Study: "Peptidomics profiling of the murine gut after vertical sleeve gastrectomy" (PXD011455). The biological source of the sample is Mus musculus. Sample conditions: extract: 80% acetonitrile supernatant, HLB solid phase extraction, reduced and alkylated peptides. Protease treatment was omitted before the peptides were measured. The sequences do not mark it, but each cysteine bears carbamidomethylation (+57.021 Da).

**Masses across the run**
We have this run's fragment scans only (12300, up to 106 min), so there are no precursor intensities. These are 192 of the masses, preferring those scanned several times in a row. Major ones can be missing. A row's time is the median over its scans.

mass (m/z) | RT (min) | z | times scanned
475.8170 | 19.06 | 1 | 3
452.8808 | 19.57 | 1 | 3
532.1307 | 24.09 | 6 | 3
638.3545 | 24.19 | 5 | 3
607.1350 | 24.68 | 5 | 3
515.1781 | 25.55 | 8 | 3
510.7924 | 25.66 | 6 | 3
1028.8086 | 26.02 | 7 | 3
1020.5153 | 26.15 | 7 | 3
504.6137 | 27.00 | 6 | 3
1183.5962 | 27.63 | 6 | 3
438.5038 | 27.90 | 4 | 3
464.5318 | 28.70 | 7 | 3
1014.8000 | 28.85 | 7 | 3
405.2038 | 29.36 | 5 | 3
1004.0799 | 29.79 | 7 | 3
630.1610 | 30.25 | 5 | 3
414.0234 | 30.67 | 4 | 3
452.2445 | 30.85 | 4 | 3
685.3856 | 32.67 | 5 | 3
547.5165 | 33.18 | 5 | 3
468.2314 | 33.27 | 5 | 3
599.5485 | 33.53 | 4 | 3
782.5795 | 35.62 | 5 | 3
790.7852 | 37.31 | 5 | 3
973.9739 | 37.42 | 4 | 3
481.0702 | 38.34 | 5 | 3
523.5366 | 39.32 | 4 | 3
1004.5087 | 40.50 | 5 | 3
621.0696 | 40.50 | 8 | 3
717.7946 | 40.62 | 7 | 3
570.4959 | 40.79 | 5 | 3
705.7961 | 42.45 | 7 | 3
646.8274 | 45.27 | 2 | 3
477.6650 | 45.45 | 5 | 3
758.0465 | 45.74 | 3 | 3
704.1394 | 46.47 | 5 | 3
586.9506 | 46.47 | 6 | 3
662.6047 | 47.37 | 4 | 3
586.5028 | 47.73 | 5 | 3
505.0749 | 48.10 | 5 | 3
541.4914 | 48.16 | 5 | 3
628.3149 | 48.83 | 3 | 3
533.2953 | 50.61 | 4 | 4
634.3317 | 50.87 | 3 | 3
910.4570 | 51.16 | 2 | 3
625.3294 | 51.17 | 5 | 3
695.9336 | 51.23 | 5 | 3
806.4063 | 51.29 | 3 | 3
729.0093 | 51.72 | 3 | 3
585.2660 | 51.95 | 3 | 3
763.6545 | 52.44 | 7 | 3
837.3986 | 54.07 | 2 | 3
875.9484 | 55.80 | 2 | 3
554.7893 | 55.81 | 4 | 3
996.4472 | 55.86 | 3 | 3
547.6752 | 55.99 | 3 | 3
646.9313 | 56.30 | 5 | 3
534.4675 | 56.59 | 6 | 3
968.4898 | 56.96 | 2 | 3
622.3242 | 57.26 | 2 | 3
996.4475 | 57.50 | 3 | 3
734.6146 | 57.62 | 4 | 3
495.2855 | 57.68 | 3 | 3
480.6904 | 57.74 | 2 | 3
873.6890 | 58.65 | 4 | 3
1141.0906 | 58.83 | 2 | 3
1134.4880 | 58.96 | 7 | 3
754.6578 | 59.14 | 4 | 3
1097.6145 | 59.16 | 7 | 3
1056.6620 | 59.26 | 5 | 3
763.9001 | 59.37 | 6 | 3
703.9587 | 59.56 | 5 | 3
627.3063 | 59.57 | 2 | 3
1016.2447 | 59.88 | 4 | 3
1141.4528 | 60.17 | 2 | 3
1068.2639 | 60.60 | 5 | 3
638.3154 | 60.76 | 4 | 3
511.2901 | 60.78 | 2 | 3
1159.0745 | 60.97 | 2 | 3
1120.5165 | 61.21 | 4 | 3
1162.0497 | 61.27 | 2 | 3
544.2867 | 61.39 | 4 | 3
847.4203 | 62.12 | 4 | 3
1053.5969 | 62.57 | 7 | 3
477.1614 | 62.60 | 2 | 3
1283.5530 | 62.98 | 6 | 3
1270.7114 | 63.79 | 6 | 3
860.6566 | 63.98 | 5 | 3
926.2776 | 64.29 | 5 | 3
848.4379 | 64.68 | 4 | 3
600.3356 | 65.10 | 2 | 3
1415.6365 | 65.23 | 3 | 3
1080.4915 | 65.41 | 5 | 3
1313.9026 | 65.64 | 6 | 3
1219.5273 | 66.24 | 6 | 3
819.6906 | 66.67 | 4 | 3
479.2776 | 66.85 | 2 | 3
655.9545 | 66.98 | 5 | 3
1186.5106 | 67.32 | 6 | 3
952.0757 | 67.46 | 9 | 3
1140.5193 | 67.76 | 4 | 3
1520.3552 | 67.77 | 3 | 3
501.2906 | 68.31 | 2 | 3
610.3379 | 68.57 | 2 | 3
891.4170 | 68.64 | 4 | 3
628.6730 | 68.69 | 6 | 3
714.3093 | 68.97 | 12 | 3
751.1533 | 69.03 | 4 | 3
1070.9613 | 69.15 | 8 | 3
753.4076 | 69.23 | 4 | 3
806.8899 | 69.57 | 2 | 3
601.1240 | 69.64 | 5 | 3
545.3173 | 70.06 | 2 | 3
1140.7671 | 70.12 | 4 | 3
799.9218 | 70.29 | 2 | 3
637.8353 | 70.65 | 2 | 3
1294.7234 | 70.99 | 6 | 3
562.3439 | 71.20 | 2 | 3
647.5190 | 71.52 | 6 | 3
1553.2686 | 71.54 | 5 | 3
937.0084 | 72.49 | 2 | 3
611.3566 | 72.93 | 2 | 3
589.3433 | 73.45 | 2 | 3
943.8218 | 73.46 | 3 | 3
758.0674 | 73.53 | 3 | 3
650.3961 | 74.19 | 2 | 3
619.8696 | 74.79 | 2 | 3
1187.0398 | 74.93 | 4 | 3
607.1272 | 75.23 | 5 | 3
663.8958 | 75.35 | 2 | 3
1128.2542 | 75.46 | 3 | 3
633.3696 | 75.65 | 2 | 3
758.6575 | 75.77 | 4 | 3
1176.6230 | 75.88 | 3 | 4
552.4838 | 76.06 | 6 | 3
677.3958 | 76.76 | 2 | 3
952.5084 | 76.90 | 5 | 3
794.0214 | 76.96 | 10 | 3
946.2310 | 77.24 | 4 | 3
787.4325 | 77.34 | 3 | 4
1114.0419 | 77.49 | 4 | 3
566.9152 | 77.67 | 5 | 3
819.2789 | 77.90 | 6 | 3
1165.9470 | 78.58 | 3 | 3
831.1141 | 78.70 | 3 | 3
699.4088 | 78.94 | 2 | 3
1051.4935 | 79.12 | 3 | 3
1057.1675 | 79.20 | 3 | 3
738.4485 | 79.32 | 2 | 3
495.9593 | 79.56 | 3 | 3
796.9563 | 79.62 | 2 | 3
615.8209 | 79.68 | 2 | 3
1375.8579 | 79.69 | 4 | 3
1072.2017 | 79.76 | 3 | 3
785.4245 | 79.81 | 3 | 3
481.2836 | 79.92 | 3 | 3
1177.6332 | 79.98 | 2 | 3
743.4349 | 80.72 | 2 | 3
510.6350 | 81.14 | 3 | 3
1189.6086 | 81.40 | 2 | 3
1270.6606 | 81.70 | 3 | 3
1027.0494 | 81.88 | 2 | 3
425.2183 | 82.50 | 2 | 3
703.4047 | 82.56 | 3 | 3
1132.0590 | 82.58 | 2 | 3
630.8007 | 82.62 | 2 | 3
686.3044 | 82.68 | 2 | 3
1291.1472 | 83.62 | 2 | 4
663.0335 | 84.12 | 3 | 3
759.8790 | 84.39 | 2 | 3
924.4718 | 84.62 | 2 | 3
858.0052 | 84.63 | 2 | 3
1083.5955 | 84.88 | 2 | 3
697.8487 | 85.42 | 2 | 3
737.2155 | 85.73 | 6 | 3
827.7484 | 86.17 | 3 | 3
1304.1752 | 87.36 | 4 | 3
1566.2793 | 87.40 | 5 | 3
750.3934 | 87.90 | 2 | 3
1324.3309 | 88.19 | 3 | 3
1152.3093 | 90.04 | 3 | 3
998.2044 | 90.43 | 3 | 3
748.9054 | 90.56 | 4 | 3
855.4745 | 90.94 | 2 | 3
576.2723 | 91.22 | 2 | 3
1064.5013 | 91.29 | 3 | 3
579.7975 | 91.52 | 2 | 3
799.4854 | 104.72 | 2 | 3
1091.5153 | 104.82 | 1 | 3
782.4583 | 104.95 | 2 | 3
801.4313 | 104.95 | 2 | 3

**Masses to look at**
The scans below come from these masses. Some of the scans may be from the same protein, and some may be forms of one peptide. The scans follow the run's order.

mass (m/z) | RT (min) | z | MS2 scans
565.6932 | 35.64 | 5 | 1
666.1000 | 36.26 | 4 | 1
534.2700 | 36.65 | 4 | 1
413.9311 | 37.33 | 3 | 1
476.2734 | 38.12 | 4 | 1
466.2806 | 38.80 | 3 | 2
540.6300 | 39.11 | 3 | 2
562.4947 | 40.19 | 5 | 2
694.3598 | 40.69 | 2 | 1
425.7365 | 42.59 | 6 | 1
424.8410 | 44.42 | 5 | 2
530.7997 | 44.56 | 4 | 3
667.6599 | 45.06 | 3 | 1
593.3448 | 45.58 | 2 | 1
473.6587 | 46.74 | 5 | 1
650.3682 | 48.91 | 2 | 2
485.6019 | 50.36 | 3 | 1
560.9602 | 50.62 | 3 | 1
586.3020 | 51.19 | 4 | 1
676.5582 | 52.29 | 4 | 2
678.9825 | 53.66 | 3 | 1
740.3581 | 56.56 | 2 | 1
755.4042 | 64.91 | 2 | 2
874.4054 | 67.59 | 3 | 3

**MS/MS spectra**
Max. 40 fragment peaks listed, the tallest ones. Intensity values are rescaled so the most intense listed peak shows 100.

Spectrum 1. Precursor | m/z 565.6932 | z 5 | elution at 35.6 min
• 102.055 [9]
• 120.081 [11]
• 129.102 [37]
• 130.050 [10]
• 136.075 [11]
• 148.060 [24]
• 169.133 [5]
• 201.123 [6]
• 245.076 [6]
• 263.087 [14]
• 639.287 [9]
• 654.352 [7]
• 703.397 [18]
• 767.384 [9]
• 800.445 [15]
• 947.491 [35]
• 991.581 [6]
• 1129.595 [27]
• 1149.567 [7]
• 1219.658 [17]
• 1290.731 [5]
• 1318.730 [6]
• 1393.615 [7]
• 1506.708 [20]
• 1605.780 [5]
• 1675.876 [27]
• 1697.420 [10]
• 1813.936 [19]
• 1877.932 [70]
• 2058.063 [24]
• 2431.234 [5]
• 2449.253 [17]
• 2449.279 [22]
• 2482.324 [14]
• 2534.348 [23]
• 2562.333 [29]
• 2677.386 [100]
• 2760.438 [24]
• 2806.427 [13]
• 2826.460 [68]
Fragment ions: 148.060 y1, 263.087 y2, 947.491 y8, 1149.567 y10, 1393.615 y12, 1506.708 y13, 1605.780 y14, 654.352 y17+++, 2058.063 y18, 639.287 b5, 767.384 b6, 1219.658 b10, 1318.730 b11, 1675.876 b14, 1877.932 b16, 2449.279 b21, 2562.333 b22, 2677.386 b23, 130.050 y1-H2O, 245.076 y2-H2O, 1813.936 b16-CH4SO, 2431.234 b21-H2O, 1290.731 a11, 2534.348 a22, 102.055 immonium E, 120.081 immonium F
Top candidate: FRSTM[Oxidation]KPVQKVLEDSDLKKSDIDE
Confidence: 0.90

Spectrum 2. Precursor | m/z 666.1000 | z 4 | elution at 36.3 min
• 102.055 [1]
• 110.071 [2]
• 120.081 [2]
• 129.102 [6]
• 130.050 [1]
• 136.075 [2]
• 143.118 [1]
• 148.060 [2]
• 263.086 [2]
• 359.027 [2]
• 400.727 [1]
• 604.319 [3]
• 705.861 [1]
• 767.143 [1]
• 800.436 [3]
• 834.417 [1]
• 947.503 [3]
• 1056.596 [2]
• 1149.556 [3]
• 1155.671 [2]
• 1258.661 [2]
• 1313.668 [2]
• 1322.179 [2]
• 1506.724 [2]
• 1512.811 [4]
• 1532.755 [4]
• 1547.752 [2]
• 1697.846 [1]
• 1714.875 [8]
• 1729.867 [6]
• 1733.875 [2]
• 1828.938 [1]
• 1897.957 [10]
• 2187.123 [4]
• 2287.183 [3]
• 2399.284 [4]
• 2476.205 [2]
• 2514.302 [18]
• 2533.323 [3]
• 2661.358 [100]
Compared with scan 1, the neutral mass is about 163.06 Da lighter. The peaks in common include scan 1's y1, y2, y8, y10 and y13. Moved by the same mass: that scan's b6 to 604.319 (b5 here), b10 to 1056.596 (b9 here), b11 to 1155.671 (b10 here), b14 to 1512.811 (b13 here), b16 to 1714.875 (b15 here).
Fragment ions: 148.060 y1, 263.086 y2, 834.417 y7, 947.503 y8, 1149.556 y10, 1506.724 y13, 1733.875 y15, 604.319 b5, 800.436 b7, 400.727 b7++, 1056.596 b9, 1155.671 b10, 1512.811 b13, 1714.875 b15, 2399.284 b21, 2514.302 b22, 130.050 y1-H2O, 1697.846 b15-NH3, 2661.358 precursor, 102.055 immonium E
Top candidate: RSTMKPVQKVLEDSDLKKSDIDE
Confidence: 0.90

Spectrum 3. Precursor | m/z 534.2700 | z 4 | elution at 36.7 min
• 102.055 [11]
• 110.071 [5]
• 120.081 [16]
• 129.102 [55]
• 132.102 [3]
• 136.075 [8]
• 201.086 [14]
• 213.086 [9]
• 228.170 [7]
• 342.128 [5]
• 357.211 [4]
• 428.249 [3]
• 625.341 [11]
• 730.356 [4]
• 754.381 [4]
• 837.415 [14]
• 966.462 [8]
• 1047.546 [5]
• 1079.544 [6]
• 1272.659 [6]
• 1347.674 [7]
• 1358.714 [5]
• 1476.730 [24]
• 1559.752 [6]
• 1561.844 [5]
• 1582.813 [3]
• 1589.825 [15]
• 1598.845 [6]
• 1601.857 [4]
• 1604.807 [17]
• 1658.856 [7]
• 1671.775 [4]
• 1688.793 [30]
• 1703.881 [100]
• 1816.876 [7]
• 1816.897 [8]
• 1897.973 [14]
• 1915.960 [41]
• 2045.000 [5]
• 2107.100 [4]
Fragment ions: 228.170 b2, 357.211 b3, 1079.544 b9, 1589.825 b14, 1703.881 b15, 1915.960 b17, 2045.000 b18, 201.086 y2-H2O, 1561.844 a14, 213.086 internal-PD, 342.128 internal-PDE, 625.341 internal-PSRGIN, 102.055 immonium E, 120.081 immonium F
Top candidate: VKEFFNGKEPSRGINPDEA
Confidence: 0.90

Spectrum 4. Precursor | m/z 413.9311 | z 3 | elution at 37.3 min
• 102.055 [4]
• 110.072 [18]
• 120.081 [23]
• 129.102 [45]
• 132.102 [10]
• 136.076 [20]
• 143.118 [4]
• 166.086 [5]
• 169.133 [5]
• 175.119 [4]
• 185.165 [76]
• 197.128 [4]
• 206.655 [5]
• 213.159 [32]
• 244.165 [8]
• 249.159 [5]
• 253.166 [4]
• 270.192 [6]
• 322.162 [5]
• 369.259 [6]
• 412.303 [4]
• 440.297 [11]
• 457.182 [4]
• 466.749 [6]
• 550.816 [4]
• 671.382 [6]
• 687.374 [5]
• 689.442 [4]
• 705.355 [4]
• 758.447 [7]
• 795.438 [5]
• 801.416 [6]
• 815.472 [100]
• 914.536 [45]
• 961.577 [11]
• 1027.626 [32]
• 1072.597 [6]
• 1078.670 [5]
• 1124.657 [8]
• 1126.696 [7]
Fragment ions: 244.165 y2, 758.447 y7, 815.472 y8, 914.536 y9, 1027.626 y10, 1126.696 y11, 213.159 b2, 129.102 y1-H2O, 185.165 a2, 270.192 internal-RI
Top candidate: IVLVGGSTRIPK
Confidence: 0.90
Close rivals: LVLVGGSTRIPK (0.10)

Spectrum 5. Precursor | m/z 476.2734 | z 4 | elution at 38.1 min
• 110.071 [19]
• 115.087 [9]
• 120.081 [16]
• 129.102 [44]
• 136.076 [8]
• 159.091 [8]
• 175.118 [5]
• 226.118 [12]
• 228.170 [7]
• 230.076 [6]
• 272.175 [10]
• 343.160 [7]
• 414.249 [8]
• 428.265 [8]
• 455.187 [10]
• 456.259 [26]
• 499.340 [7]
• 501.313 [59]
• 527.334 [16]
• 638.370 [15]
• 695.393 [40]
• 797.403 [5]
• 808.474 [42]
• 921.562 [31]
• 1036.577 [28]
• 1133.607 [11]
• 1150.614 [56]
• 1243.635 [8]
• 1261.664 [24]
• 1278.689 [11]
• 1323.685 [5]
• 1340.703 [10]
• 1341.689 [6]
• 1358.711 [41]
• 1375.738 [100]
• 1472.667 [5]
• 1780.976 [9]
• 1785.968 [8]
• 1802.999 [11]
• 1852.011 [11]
Fragment ions: 175.118 y1, 501.313 y4, 638.370 y5, 695.393 y6, 808.474 y7, 921.562 y8, 1278.689 y11, 1375.738 y12, 1802.999 y15, 228.170 b2, 414.249 b3, 527.334 b4, 1133.607 y10-NH3, 1261.664 y11-NH3, 1358.711 y12-NH3, 1785.968 y15-NH3, 499.340 a4, 226.118 internal-PQ, 230.076 internal-ND, 343.160 internal-NDL, 428.265 internal-KWL, 455.187 internal-PQND, 110.071 immonium H, 159.091 immonium W
Top candidate: VKWLPQNDLLGHPKTR
Confidence: 0.99

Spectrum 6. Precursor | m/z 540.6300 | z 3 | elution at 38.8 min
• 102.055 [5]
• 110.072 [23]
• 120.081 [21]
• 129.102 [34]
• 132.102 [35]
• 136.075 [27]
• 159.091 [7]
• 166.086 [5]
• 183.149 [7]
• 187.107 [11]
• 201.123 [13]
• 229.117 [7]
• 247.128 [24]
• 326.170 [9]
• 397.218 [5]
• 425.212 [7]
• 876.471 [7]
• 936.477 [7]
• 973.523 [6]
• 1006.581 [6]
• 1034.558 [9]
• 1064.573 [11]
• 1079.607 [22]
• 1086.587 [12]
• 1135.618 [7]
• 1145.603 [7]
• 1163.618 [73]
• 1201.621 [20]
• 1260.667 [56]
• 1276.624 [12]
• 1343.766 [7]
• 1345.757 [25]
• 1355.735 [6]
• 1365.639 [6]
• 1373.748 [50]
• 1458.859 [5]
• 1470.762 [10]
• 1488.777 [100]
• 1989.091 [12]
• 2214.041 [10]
Fragment ions: 132.102 y1, 247.128 y2, 425.212 b4, 1163.618 b10, 1260.667 b11, 1373.748 b12, 1488.777 b13, 229.117 y2-H2O, 1145.603 b10-H2O, 1355.735 b12-H2O, 1470.762 b13-H2O, 397.218 a4, 1135.618 a10, 1345.757 a12, 201.123 internal-SL, 326.170 internal-PLD, 102.055 immonium E, 110.072 immonium H
Top candidate: SSLHKDRPIEPLDL
Confidence: 0.90

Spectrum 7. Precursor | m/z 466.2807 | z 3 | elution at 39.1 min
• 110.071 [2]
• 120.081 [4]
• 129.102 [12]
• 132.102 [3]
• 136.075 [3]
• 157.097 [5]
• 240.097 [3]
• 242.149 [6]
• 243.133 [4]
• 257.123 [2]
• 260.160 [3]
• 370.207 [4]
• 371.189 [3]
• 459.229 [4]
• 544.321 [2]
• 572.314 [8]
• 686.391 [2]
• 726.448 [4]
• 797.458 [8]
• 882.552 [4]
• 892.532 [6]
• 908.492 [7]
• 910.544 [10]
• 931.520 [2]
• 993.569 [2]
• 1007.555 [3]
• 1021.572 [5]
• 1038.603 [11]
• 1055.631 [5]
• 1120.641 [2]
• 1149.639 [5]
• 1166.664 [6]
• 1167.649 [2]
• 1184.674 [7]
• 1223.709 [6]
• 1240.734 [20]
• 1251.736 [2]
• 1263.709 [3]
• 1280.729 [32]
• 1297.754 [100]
Fragment ions: 132.102 y1, 260.160 y2, 726.448 y6, 1240.734 y11, 1297.754 y12, 157.097 b2, 242.149 y2-H2O, 243.133 y2-NH3, 370.207 y3-H2O, 371.189 y3-NH3, 1223.709 y11-NH3, 1280.729 y12-NH3, 1120.641 b11-NH3, 129.102 a2, 257.123 internal-QQ
Top candidate: VGGSTRIPKIQQL
Confidence: 0.90

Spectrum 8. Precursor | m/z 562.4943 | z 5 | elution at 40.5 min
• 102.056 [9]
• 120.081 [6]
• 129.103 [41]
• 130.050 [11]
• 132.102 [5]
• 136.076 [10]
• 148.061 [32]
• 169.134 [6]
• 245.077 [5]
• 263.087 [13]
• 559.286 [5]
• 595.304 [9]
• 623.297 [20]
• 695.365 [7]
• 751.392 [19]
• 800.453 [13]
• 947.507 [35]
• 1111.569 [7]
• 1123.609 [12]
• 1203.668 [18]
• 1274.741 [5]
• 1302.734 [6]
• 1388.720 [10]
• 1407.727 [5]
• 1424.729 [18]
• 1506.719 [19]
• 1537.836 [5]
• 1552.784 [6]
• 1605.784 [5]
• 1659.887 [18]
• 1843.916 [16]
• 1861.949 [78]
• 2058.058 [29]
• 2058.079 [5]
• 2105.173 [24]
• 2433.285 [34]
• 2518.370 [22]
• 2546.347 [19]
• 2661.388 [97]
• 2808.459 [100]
Relative to scan 1, this peptide measures about 15.99 Da lighter. Shared peaks include scan 1's y1, y2, y13, y14 and y18. Moved by the same mass: scan 1's b5 to 623.297, b6 to 751.392, b10 to 1203.668, b11 to 1302.734, b14 to 1659.887.
Fragment ions: 148.061 y1, 263.087 y2, 1506.719 y13, 1605.784 y14, 2058.058 y18, 623.297 b5, 751.392 b6, 947.507 b8, 1203.668 b10, 1302.734 b11, 1659.887 b14, 1861.949 b16, 2433.285 b21, 2546.347 b22, 2661.388 b23, 130.050 y1-H2O, 245.077 y2-H2O, 595.304 a5, 1274.741 a11, 2518.370 a22, 2808.459 precursor, 102.056 immonium E, 120.081 immonium F
Top candidate: FRSTMKPVQKVLEDSDLKKSDIDE
Confidence: 0.90

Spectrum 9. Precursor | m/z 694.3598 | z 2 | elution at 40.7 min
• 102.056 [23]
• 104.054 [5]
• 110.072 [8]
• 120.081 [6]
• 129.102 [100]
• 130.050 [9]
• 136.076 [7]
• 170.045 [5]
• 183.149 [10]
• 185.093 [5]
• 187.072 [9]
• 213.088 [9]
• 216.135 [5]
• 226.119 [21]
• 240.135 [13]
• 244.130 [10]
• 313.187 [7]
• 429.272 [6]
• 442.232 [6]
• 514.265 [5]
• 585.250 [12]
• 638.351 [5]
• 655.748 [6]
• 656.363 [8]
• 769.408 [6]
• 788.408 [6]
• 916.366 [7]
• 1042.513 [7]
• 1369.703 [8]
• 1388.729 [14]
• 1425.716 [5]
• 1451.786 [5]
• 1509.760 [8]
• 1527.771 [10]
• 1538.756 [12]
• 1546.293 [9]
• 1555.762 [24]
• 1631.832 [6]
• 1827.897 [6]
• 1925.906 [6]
Fragment ions: 185.093 b2, 313.187 b3, 442.232 b4, 656.363 b6, 1042.513 b9, 638.351 b6-H2O, 102.056 immonium E
Top candidate: PSKETIEQEKQA
Confidence: 0.90

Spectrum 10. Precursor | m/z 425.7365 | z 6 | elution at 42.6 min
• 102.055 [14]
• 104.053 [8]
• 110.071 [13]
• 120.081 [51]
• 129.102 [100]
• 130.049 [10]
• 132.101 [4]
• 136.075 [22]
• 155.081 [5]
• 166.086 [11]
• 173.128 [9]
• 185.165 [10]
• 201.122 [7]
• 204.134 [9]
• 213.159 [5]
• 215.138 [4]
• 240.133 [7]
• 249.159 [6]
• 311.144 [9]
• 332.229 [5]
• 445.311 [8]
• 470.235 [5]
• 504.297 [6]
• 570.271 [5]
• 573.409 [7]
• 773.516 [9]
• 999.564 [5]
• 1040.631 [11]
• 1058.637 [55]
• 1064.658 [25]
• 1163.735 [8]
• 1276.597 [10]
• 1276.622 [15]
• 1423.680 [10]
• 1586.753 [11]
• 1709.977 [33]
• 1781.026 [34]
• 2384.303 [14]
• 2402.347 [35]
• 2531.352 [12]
Fragment ions: 204.134 y2, 332.229 y3, 445.311 y4, 573.409 y5, 773.516 y7, 1058.637 y10, 130.049 b1, 129.102 y1-H2O, 1040.631 y10-H2O, 999.564 y18-H2O++, 102.055 a1, 104.053 immonium M, 120.081 immonium F
Top candidate: [Acetyl]-SEKFEVKDLNMKPGMSLKIKGK
Confidence: 0.90

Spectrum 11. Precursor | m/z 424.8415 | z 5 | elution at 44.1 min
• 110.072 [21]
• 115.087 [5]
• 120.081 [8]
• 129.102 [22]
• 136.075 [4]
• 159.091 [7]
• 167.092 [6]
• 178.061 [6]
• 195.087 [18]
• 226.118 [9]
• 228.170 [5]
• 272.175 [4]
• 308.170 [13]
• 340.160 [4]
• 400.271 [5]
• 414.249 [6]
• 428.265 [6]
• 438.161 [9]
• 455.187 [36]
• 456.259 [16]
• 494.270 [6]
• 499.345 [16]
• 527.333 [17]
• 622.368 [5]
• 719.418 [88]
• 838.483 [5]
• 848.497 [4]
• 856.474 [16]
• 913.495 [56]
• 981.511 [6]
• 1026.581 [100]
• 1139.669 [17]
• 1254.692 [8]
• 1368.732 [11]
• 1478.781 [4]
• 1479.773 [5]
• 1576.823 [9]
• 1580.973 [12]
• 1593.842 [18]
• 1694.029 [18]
Compared with scan 5, this peptide measures about 218.11 Da heavier. The peaks in common include that scan's b2, b3 and b4. Moved by the same mass: scan 5's y4 to 719.418 (y6 here), y5 to 856.474 (y7 here), y6 to 913.495 (y8 here), y7 to 1026.581 (y9 here), y8 to 1139.669 (y10 here).
Fragment ions: 494.270 y4, 622.368 y5, 719.418 y6, 856.474 y7, 913.495 y8, 1026.581 y9, 1139.669 y10, 1254.692 y11, 1368.732 y12, 1593.842 y14, 228.170 b2, 414.249 b3, 527.333 b4, 981.511 b8, 1478.781 y13-H2O, 1479.773 y13-NH3, 1576.823 y14-NH3, 167.092 internal-GH-CO, 195.087 internal-GH, 226.118 internal-PQ, 308.170 internal-LGH, 340.160 internal-PQN, 428.265 internal-KWL, 455.187 internal-PQND, 110.072 immonium H, 120.081 immonium F, 159.091 immonium W
Top candidate: VKWLPQNDLLGHPKTRAF
Confidence: 0.99

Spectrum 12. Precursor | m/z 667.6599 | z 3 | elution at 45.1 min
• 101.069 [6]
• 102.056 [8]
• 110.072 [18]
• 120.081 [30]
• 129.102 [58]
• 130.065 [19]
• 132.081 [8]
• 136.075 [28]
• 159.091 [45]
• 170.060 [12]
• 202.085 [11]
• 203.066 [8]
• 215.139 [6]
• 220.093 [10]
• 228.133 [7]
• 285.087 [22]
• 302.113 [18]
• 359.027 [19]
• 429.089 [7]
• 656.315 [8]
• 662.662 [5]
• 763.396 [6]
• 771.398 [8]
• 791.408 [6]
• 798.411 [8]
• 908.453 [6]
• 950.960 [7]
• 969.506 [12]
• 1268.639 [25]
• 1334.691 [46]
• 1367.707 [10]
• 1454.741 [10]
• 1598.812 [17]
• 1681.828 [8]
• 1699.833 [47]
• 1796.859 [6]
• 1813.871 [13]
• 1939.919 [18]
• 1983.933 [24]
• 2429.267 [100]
Fragment ions: 220.093 y2, 969.506 y9, 1268.639 y12, 1367.707 y13, 1454.741 y14, 771.398 y15++, 1598.812 y16, 1699.833 y17, 302.113 b2, 202.085 y2-H2O, 203.066 y2-NH3, 791.408 y16-NH3++, 1681.828 y17-H2O, 1796.859 y18-H2O, 102.056 immonium E, 110.072 immonium H, 159.091 immonium W
Top candidate: WDTGSSVGEITGHNKVINS
Confidence: 0.90

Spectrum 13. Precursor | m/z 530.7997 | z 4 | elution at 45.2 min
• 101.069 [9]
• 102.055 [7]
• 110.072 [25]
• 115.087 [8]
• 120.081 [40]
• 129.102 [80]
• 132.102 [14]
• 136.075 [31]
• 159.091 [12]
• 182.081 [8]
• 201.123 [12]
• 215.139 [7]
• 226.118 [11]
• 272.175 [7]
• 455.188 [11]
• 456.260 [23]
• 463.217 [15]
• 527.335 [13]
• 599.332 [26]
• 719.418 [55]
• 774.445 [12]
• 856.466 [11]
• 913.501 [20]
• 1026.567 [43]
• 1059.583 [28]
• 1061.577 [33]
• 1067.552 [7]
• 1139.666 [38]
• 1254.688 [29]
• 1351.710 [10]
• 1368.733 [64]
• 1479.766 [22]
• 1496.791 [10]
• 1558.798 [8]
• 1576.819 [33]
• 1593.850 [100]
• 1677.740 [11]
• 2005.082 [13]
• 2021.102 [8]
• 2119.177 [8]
Same neutral mass as scan 11, at another charge. Recurring here: that scan's y6, y7, y8, y9, y10, y11, y12 and y14.
Fragment ions: 719.418 y6, 856.466 y7, 913.501 y8, 1026.567 y9, 1139.666 y10, 1254.688 y11, 1368.733 y12, 1496.791 y13, 1593.850 y14, 2021.102 y17, 527.335 b4, 1351.710 y12-NH3, 1479.766 y13-NH3, 1576.819 y14-NH3, 226.118 internal-PQ, 455.188 internal-PQND, 101.069 immonium Q, 110.072 immonium H, 120.081 immonium F, 159.091 immonium W
Top candidate: VKWLPQNDLLGHPKTRAF
Confidence: 0.99

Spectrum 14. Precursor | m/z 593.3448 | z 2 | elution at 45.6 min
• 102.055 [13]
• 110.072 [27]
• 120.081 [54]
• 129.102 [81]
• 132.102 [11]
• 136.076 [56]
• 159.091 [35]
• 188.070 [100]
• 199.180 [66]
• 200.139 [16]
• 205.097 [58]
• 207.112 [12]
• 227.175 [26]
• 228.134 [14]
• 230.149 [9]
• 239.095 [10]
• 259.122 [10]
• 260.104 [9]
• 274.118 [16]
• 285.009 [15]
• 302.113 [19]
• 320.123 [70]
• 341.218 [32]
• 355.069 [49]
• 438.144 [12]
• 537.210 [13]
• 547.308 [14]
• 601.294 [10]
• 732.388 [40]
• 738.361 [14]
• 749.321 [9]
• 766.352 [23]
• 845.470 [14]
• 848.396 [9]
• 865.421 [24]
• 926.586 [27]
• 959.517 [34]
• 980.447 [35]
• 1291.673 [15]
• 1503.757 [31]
Fragment ions: 132.102 y1, 547.308 y5, 732.388 y7, 845.470 y8, 959.517 y9, 227.175 b2, 341.218 b3, 199.180 a2, 102.055 immonium E
Top candidate: LINLGQGKETL
Confidence: 0.95

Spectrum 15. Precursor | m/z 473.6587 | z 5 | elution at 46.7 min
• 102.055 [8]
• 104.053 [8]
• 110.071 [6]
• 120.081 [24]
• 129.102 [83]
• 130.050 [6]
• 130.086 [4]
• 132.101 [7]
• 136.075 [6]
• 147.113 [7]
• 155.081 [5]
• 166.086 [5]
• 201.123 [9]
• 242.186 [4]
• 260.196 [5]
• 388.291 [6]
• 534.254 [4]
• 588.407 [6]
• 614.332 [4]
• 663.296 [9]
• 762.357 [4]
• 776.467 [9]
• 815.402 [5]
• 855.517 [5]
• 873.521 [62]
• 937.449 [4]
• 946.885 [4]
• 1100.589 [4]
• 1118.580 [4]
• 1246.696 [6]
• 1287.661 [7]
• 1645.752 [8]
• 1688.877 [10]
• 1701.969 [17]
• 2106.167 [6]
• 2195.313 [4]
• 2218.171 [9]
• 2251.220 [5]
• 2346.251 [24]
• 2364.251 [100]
Against scan 10, this peptide measures about 185.12 Da lighter. Recurring here: that scan's b1. Moved by the same mass: scan 10's y3 to 147.113 (y1 here), y4 to 260.196 (y2 here), y5 to 388.291 (y3 here), y7 to 588.407 (y5 here), y10 to 873.521 (y8 here).
Fragment ions: 147.113 y1, 260.196 y2, 388.291 y3, 588.407 y5, 776.467 y7, 873.521 y8, 1246.696 y11, 1701.969 y15, 2106.167 y18, 130.050 b1, 534.254 b4, 663.296 b5, 762.357 b6, 1118.580 b9, 2218.171 b19, 129.102 y1-H2O, 130.086 y1-NH3, 242.186 y2-H2O, 855.517 y8-H2O, 102.055 a1, 2364.251 precursor, 155.081 internal-PG, 201.123 internal-SL, 614.332 internal-PGMSLK, 104.053 immonium M, 120.081 immonium F
Top candidate: [Acetyl]-SEKFEVKDLNMKPGMSLKIK
Confidence: 0.99

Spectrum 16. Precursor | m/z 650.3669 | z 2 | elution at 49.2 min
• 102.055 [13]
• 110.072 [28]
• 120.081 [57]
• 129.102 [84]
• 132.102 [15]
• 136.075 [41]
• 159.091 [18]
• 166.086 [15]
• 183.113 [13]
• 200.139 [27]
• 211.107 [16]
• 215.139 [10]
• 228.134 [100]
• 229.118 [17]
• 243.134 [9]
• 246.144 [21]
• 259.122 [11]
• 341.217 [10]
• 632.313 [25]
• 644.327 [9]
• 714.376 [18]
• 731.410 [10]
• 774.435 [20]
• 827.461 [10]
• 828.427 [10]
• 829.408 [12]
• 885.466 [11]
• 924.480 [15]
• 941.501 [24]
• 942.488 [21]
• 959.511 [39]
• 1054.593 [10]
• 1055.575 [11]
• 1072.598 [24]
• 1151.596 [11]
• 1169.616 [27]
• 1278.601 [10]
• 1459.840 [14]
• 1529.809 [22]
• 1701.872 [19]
Fragment ions: 132.102 y1, 246.144 y2, 774.435 y7, 959.511 y9, 1072.598 y10, 228.134 b2, 341.217 b3, 941.501 b9, 1054.593 b10, 229.118 y2-NH3, 885.466 y8-NH3, 942.488 y9-NH3, 1055.575 y10-NH3, 1169.616 y11-NH3, 211.107 b2-NH3, 924.480 b9-NH3, 1151.596 b11-NH3, 200.139 a2, 215.139 internal-TL, 102.055 immonium E
Top candidate: INLGQGKETLNL
Confidence: 0.99

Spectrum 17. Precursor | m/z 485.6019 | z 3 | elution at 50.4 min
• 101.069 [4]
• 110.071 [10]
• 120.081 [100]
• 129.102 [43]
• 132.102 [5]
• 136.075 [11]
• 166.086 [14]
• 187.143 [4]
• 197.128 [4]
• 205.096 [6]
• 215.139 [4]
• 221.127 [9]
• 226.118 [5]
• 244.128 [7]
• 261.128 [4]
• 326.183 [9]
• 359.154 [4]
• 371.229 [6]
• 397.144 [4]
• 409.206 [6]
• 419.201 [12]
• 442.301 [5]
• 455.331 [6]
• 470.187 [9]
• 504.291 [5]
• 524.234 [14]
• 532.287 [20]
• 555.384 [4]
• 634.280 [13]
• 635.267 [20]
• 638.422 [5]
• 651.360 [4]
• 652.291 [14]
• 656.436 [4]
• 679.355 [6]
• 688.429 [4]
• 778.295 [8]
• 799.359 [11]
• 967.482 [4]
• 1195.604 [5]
Fragment ions: 166.086 y1, 409.206 y3, 524.234 y4, 652.291 y5, 799.359 y6, 442.301 b4, 555.384 b5, 656.436 b6, 634.280 y5-H2O, 635.267 y5-NH3, 638.422 b6-H2O, 187.143 internal-IT-CO, 197.128 internal-IT-H2O, 215.139 internal-IT, 244.128 internal-DK, 359.154 internal-DKD, 101.069 immonium Q, 120.081 immonium F
Top candidate: VKITITFQDKDF
Confidence: 0.98

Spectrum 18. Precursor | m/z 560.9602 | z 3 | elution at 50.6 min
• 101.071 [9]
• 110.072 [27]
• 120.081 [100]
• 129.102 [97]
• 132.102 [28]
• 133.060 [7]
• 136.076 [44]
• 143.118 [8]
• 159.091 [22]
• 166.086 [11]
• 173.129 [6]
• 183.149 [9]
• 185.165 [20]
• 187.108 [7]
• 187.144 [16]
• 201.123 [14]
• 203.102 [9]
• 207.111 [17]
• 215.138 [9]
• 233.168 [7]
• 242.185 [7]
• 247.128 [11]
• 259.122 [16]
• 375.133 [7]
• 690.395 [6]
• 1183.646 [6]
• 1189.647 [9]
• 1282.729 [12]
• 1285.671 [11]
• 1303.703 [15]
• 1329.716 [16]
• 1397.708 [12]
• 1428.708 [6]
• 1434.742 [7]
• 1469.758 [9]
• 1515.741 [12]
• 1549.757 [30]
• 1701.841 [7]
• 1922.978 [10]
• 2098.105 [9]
Fragment ions: 132.102 y1, 247.128 y2, 215.138 b2, 1189.647 b10, 1303.703 b11, 1434.742 b12, 1549.757 b13, 1285.671 b11-H2O, 187.144 a2, 120.081 immonium F
Top candidate: TLTRAKFEELNMDL
Confidence: 0.90

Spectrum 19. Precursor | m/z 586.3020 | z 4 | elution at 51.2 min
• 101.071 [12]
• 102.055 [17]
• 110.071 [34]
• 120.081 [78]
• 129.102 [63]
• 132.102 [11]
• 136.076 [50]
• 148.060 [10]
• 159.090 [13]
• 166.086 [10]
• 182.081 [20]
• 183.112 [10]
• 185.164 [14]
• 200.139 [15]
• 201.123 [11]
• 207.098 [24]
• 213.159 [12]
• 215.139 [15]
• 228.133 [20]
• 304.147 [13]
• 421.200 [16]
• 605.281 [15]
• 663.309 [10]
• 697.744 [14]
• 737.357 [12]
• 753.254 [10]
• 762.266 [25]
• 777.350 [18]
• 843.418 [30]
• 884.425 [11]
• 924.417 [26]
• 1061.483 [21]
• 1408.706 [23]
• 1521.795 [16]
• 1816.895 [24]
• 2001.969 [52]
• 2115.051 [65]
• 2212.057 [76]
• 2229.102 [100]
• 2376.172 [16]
Against scan 16, this peptide measures about 1042.46 Da heavier. Recurring here: that scan's b2. Moved by the same mass: scan 16's y7 to 1816.895 (y15 here), y9 to 2001.969 (y17 here), y10 to 2115.051 (y18 here).
Fragment ions: 148.060 y1, 663.309 y5, 777.350 y6, 924.417 y7, 1061.483 y8, 1816.895 y15, 2001.969 y17, 2115.051 y18, 2229.102 y19, 228.133 b2, 2212.057 y19-NH3, 200.139 a2, 215.139 internal-TL, 101.071 immonium Q, 102.055 immonium E, 110.071 immonium H, 120.081 immonium F
Top candidate: INLGQGKETLNLHFNPRFDE
Confidence: 0.90

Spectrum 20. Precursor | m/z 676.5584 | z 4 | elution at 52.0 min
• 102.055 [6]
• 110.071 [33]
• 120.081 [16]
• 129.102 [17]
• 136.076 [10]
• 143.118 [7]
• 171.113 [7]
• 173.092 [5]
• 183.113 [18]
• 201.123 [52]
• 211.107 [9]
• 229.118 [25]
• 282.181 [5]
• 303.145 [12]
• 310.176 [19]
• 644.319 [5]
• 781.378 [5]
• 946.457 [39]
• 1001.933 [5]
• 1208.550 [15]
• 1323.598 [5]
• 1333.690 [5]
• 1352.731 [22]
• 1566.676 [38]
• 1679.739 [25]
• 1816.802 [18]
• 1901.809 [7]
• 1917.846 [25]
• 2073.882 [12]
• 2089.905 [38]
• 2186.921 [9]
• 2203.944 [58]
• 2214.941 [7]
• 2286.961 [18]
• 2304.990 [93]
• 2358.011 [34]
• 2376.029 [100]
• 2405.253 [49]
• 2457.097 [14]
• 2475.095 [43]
Fragment ions: 303.145 y2, 946.457 y7, 1208.550 y9, 1566.676 y13, 1679.739 y14, 1816.802 y15, 1917.846 y16, 2089.905 y18, 2203.944 y19, 2304.990 y20, 2376.029 y21, 2475.095 y22, 229.118 b2, 2186.921 y19-NH3, 2286.961 y20-H2O, 2358.011 y21-H2O, 2457.097 y22-H2O, 211.107 b2-H2O, 310.176 b3-H2O, 102.055 a1, 201.123 a2, 143.118 internal-VA-CO, 171.113 internal-VA, 173.092 internal-AT, 110.071 immonium H, 120.081 immonium F
Top candidate: EVVATNGDTHLGGEDFDQRVMEHF
Confidence: 0.99

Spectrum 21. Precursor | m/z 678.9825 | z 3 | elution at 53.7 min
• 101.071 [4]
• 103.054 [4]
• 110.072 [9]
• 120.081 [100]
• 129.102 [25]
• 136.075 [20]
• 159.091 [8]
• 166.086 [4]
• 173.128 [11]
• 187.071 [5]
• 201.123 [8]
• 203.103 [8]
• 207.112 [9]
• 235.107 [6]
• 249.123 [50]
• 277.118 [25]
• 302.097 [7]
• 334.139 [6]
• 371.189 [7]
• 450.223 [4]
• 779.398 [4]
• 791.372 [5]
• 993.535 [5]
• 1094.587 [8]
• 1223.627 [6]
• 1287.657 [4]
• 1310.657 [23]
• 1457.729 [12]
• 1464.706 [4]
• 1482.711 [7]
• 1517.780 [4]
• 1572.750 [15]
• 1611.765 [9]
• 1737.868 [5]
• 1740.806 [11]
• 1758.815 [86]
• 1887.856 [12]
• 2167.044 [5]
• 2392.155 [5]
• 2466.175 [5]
Fragment ions: 779.398 y6, 993.535 y8, 1094.587 y9, 1223.627 y10, 1310.657 y11, 1457.729 y12, 1572.750 y13, 277.118 b2, 334.139 b3, 1611.765 b14, 1758.815 b15, 1887.856 b16, 1740.806 b15-H2O, 249.123 a2, 187.071 internal-EG, 207.112 internal-FS-CO, 235.107 internal-FS, 302.097 internal-GED, 120.081 immonium F
Top candidate: FEGEDFSETLTRAKFEE
Confidence: 0.99

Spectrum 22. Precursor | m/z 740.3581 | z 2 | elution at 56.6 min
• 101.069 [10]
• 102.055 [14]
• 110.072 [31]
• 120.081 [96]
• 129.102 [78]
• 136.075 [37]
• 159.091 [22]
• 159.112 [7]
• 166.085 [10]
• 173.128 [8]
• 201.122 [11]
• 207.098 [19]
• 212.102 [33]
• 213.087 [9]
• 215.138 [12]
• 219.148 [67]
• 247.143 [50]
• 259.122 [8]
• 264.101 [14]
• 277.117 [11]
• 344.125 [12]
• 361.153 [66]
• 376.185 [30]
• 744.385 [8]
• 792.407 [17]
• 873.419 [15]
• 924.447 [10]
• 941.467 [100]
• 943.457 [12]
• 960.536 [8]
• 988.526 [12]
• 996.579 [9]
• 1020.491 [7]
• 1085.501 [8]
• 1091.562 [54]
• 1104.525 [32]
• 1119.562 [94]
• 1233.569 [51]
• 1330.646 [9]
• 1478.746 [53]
Fragment ions: 264.101 y2, 361.153 y3, 941.467 y8, 1104.525 y9, 1233.569 y10, 247.143 b2, 376.185 b3, 792.407 b6, 988.526 b8, 1119.562 b9, 1330.646 b11, 344.125 y3-NH3, 924.447 y8-NH3, 219.148 a2, 1091.562 a9, 212.102 internal-PN, 277.117 internal-FE, 102.055 immonium E, 120.081 immonium F, 136.075 immonium Y
Top candidate: VFEYPRPVMPNM
Confidence: 0.99

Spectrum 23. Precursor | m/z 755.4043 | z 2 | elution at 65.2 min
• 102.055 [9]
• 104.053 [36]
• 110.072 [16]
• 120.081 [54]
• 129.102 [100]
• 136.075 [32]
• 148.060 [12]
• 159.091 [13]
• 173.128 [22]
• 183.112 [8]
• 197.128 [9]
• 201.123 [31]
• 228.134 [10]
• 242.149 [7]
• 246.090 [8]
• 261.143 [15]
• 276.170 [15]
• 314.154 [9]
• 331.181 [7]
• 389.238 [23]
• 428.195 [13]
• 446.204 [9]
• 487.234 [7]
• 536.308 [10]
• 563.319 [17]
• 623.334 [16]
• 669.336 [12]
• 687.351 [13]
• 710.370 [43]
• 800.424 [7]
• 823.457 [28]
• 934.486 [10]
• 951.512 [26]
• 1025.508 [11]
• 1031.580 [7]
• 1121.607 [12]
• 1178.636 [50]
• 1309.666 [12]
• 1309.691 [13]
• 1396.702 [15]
Fragment ions: 148.060 y1, 261.143 y2, 389.238 y3, 536.308 y4, 623.334 y5, 710.370 y6, 823.457 y7, 951.512 y8, 1121.607 y10, 1178.636 y11, 1309.691 y12, 1396.702 y13, 201.123 b2, 446.204 b5, 687.351 b7, 800.424 b8, 934.486 y8-NH3, 183.112 b2-H2O, 314.154 b3-H2O, 428.195 b5-H2O, 669.336 b7-H2O, 173.128 a2, 228.134 internal-GGL, 242.149 internal-LQ, 246.090 internal-MGG, 276.170 internal-FK, 102.055 immonium E, 104.053 immonium M, 120.081 immonium F
Top candidate: LSMGGLQISSFKLE
Confidence: 0.99

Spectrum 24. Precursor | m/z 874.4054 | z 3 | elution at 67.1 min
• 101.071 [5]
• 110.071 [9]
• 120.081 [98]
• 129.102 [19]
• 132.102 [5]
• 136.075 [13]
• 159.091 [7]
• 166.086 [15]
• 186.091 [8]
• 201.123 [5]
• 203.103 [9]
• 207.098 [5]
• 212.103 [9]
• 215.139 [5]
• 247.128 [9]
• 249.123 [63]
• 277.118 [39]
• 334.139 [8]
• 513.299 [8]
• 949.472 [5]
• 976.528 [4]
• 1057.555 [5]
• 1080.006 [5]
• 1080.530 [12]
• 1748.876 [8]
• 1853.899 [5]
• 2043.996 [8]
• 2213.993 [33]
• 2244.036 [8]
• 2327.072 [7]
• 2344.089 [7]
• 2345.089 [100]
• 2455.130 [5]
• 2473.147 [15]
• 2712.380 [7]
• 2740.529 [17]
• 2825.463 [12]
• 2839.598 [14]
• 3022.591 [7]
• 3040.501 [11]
Against scan 21, the neutral mass is about 586.27 Da heavier. Shared peaks include scan 21's b2 and b3. Moved by the same mass: scan 21's y12 to 2043.996 (y17 here).
Fragment ions: 132.102 y1, 247.128 y2, 2043.996 y17, 2345.089 y20, 277.118 b2, 334.139 b3, 2244.036 b19, 2327.072 y20-H2O, 249.123 a2, 215.139 internal-TL, 120.081 immonium F
Top candidate: FEGEDFSETLTRAKFEELNMDL
Confidence: 0.90

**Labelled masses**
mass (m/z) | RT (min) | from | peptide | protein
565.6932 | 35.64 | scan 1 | FRSTM[Oxidation]KPVQKVLEDSDLKKSDIDE | Hspa5
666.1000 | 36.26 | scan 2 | RSTMKPVQKVLEDSDLKKSDIDE | Hspa5
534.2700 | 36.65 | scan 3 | VKEFFNGKEPSRGINPDEA | Hspa5
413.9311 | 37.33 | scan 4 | IVLVGGSTRIPK | Hspa5 (or a close relative)
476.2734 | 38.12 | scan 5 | VKWLPQNDLLGHPKTR | Ugt1a6 (or a close relative)
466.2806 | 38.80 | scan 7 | VGGSTRIPKIQQL | Hspa5
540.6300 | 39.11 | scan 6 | SSLHKDRPIEPLDL | Ugt1a6 (or a close relative)
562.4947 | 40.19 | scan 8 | FRSTMKPVQKVLEDSDLKKSDIDE | Hspa5
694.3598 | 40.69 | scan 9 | PSKETIEQEKQA | Tmsb4x
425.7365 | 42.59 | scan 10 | [Acetyl]-SEKFEVKDLNMKPGMSLKIKGK | Lgals2
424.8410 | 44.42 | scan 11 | VKWLPQNDLLGHPKTRAF | Ugt1a6 (or a close relative)
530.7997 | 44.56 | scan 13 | VKWLPQNDLLGHPKTRAF | Ugt1a6 (or a close relative)
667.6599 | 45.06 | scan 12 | WDTGSSVGEITGHNKVINS | Wdr1
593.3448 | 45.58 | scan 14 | LINLGQGKETL | Lgals2
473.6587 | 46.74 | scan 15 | [Acetyl]-SEKFEVKDLNMKPGMSLKIK | Lgals2
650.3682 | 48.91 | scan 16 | INLGQGKETLNL | Lgals2
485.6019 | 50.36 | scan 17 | VKITITFQDKDF | Lgals2
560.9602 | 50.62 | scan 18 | TLTRAKFEELNMDL | Hspa5
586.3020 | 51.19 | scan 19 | INLGQGKETLNLHFNPRFDE | Lgals2
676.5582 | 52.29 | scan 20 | EVVATNGDTHLGGEDFDQRVMEHF | Hspa5
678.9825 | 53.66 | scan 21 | FEGEDFSETLTRAKFEE | Hspa5
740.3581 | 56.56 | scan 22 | VFEYPRPVMPNM | Ugt1a6
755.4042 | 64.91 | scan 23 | LSMGGLQISSFKLE | Lgals2
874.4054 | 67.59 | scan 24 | FEGEDFSETLTRAKFEELNMDL | Hspa5

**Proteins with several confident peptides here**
- Scans 1, 2, 3, 4, 7, 8, 18, 20, 21 and 24: 9 peptides of Endoplasmic reticulum chaperone BiP (Hspa5, P20029). These scans cover residues 244-267 and 314-394 of its 655 residues. 1 of the peptides could also come from a close relative.
- Scans 5, 6, 11, 13 and 22: 4 peptides of UDP-glucuronosyltransferase 1A6 (Ugt1a6, Q64435). These scans cover residues 259-270, 350-367 and 442-455 of its 531 residues. 3 of the peptides could also come from a close relative.
- Scans 10, 14, 15, 16, 17, 19 and 23: 7 peptides of Galectin-2 (Lgals2, Q9CQW5). These scans cover residues 2-23, 32-52, 82-93 and 117-130 of its 130 residues.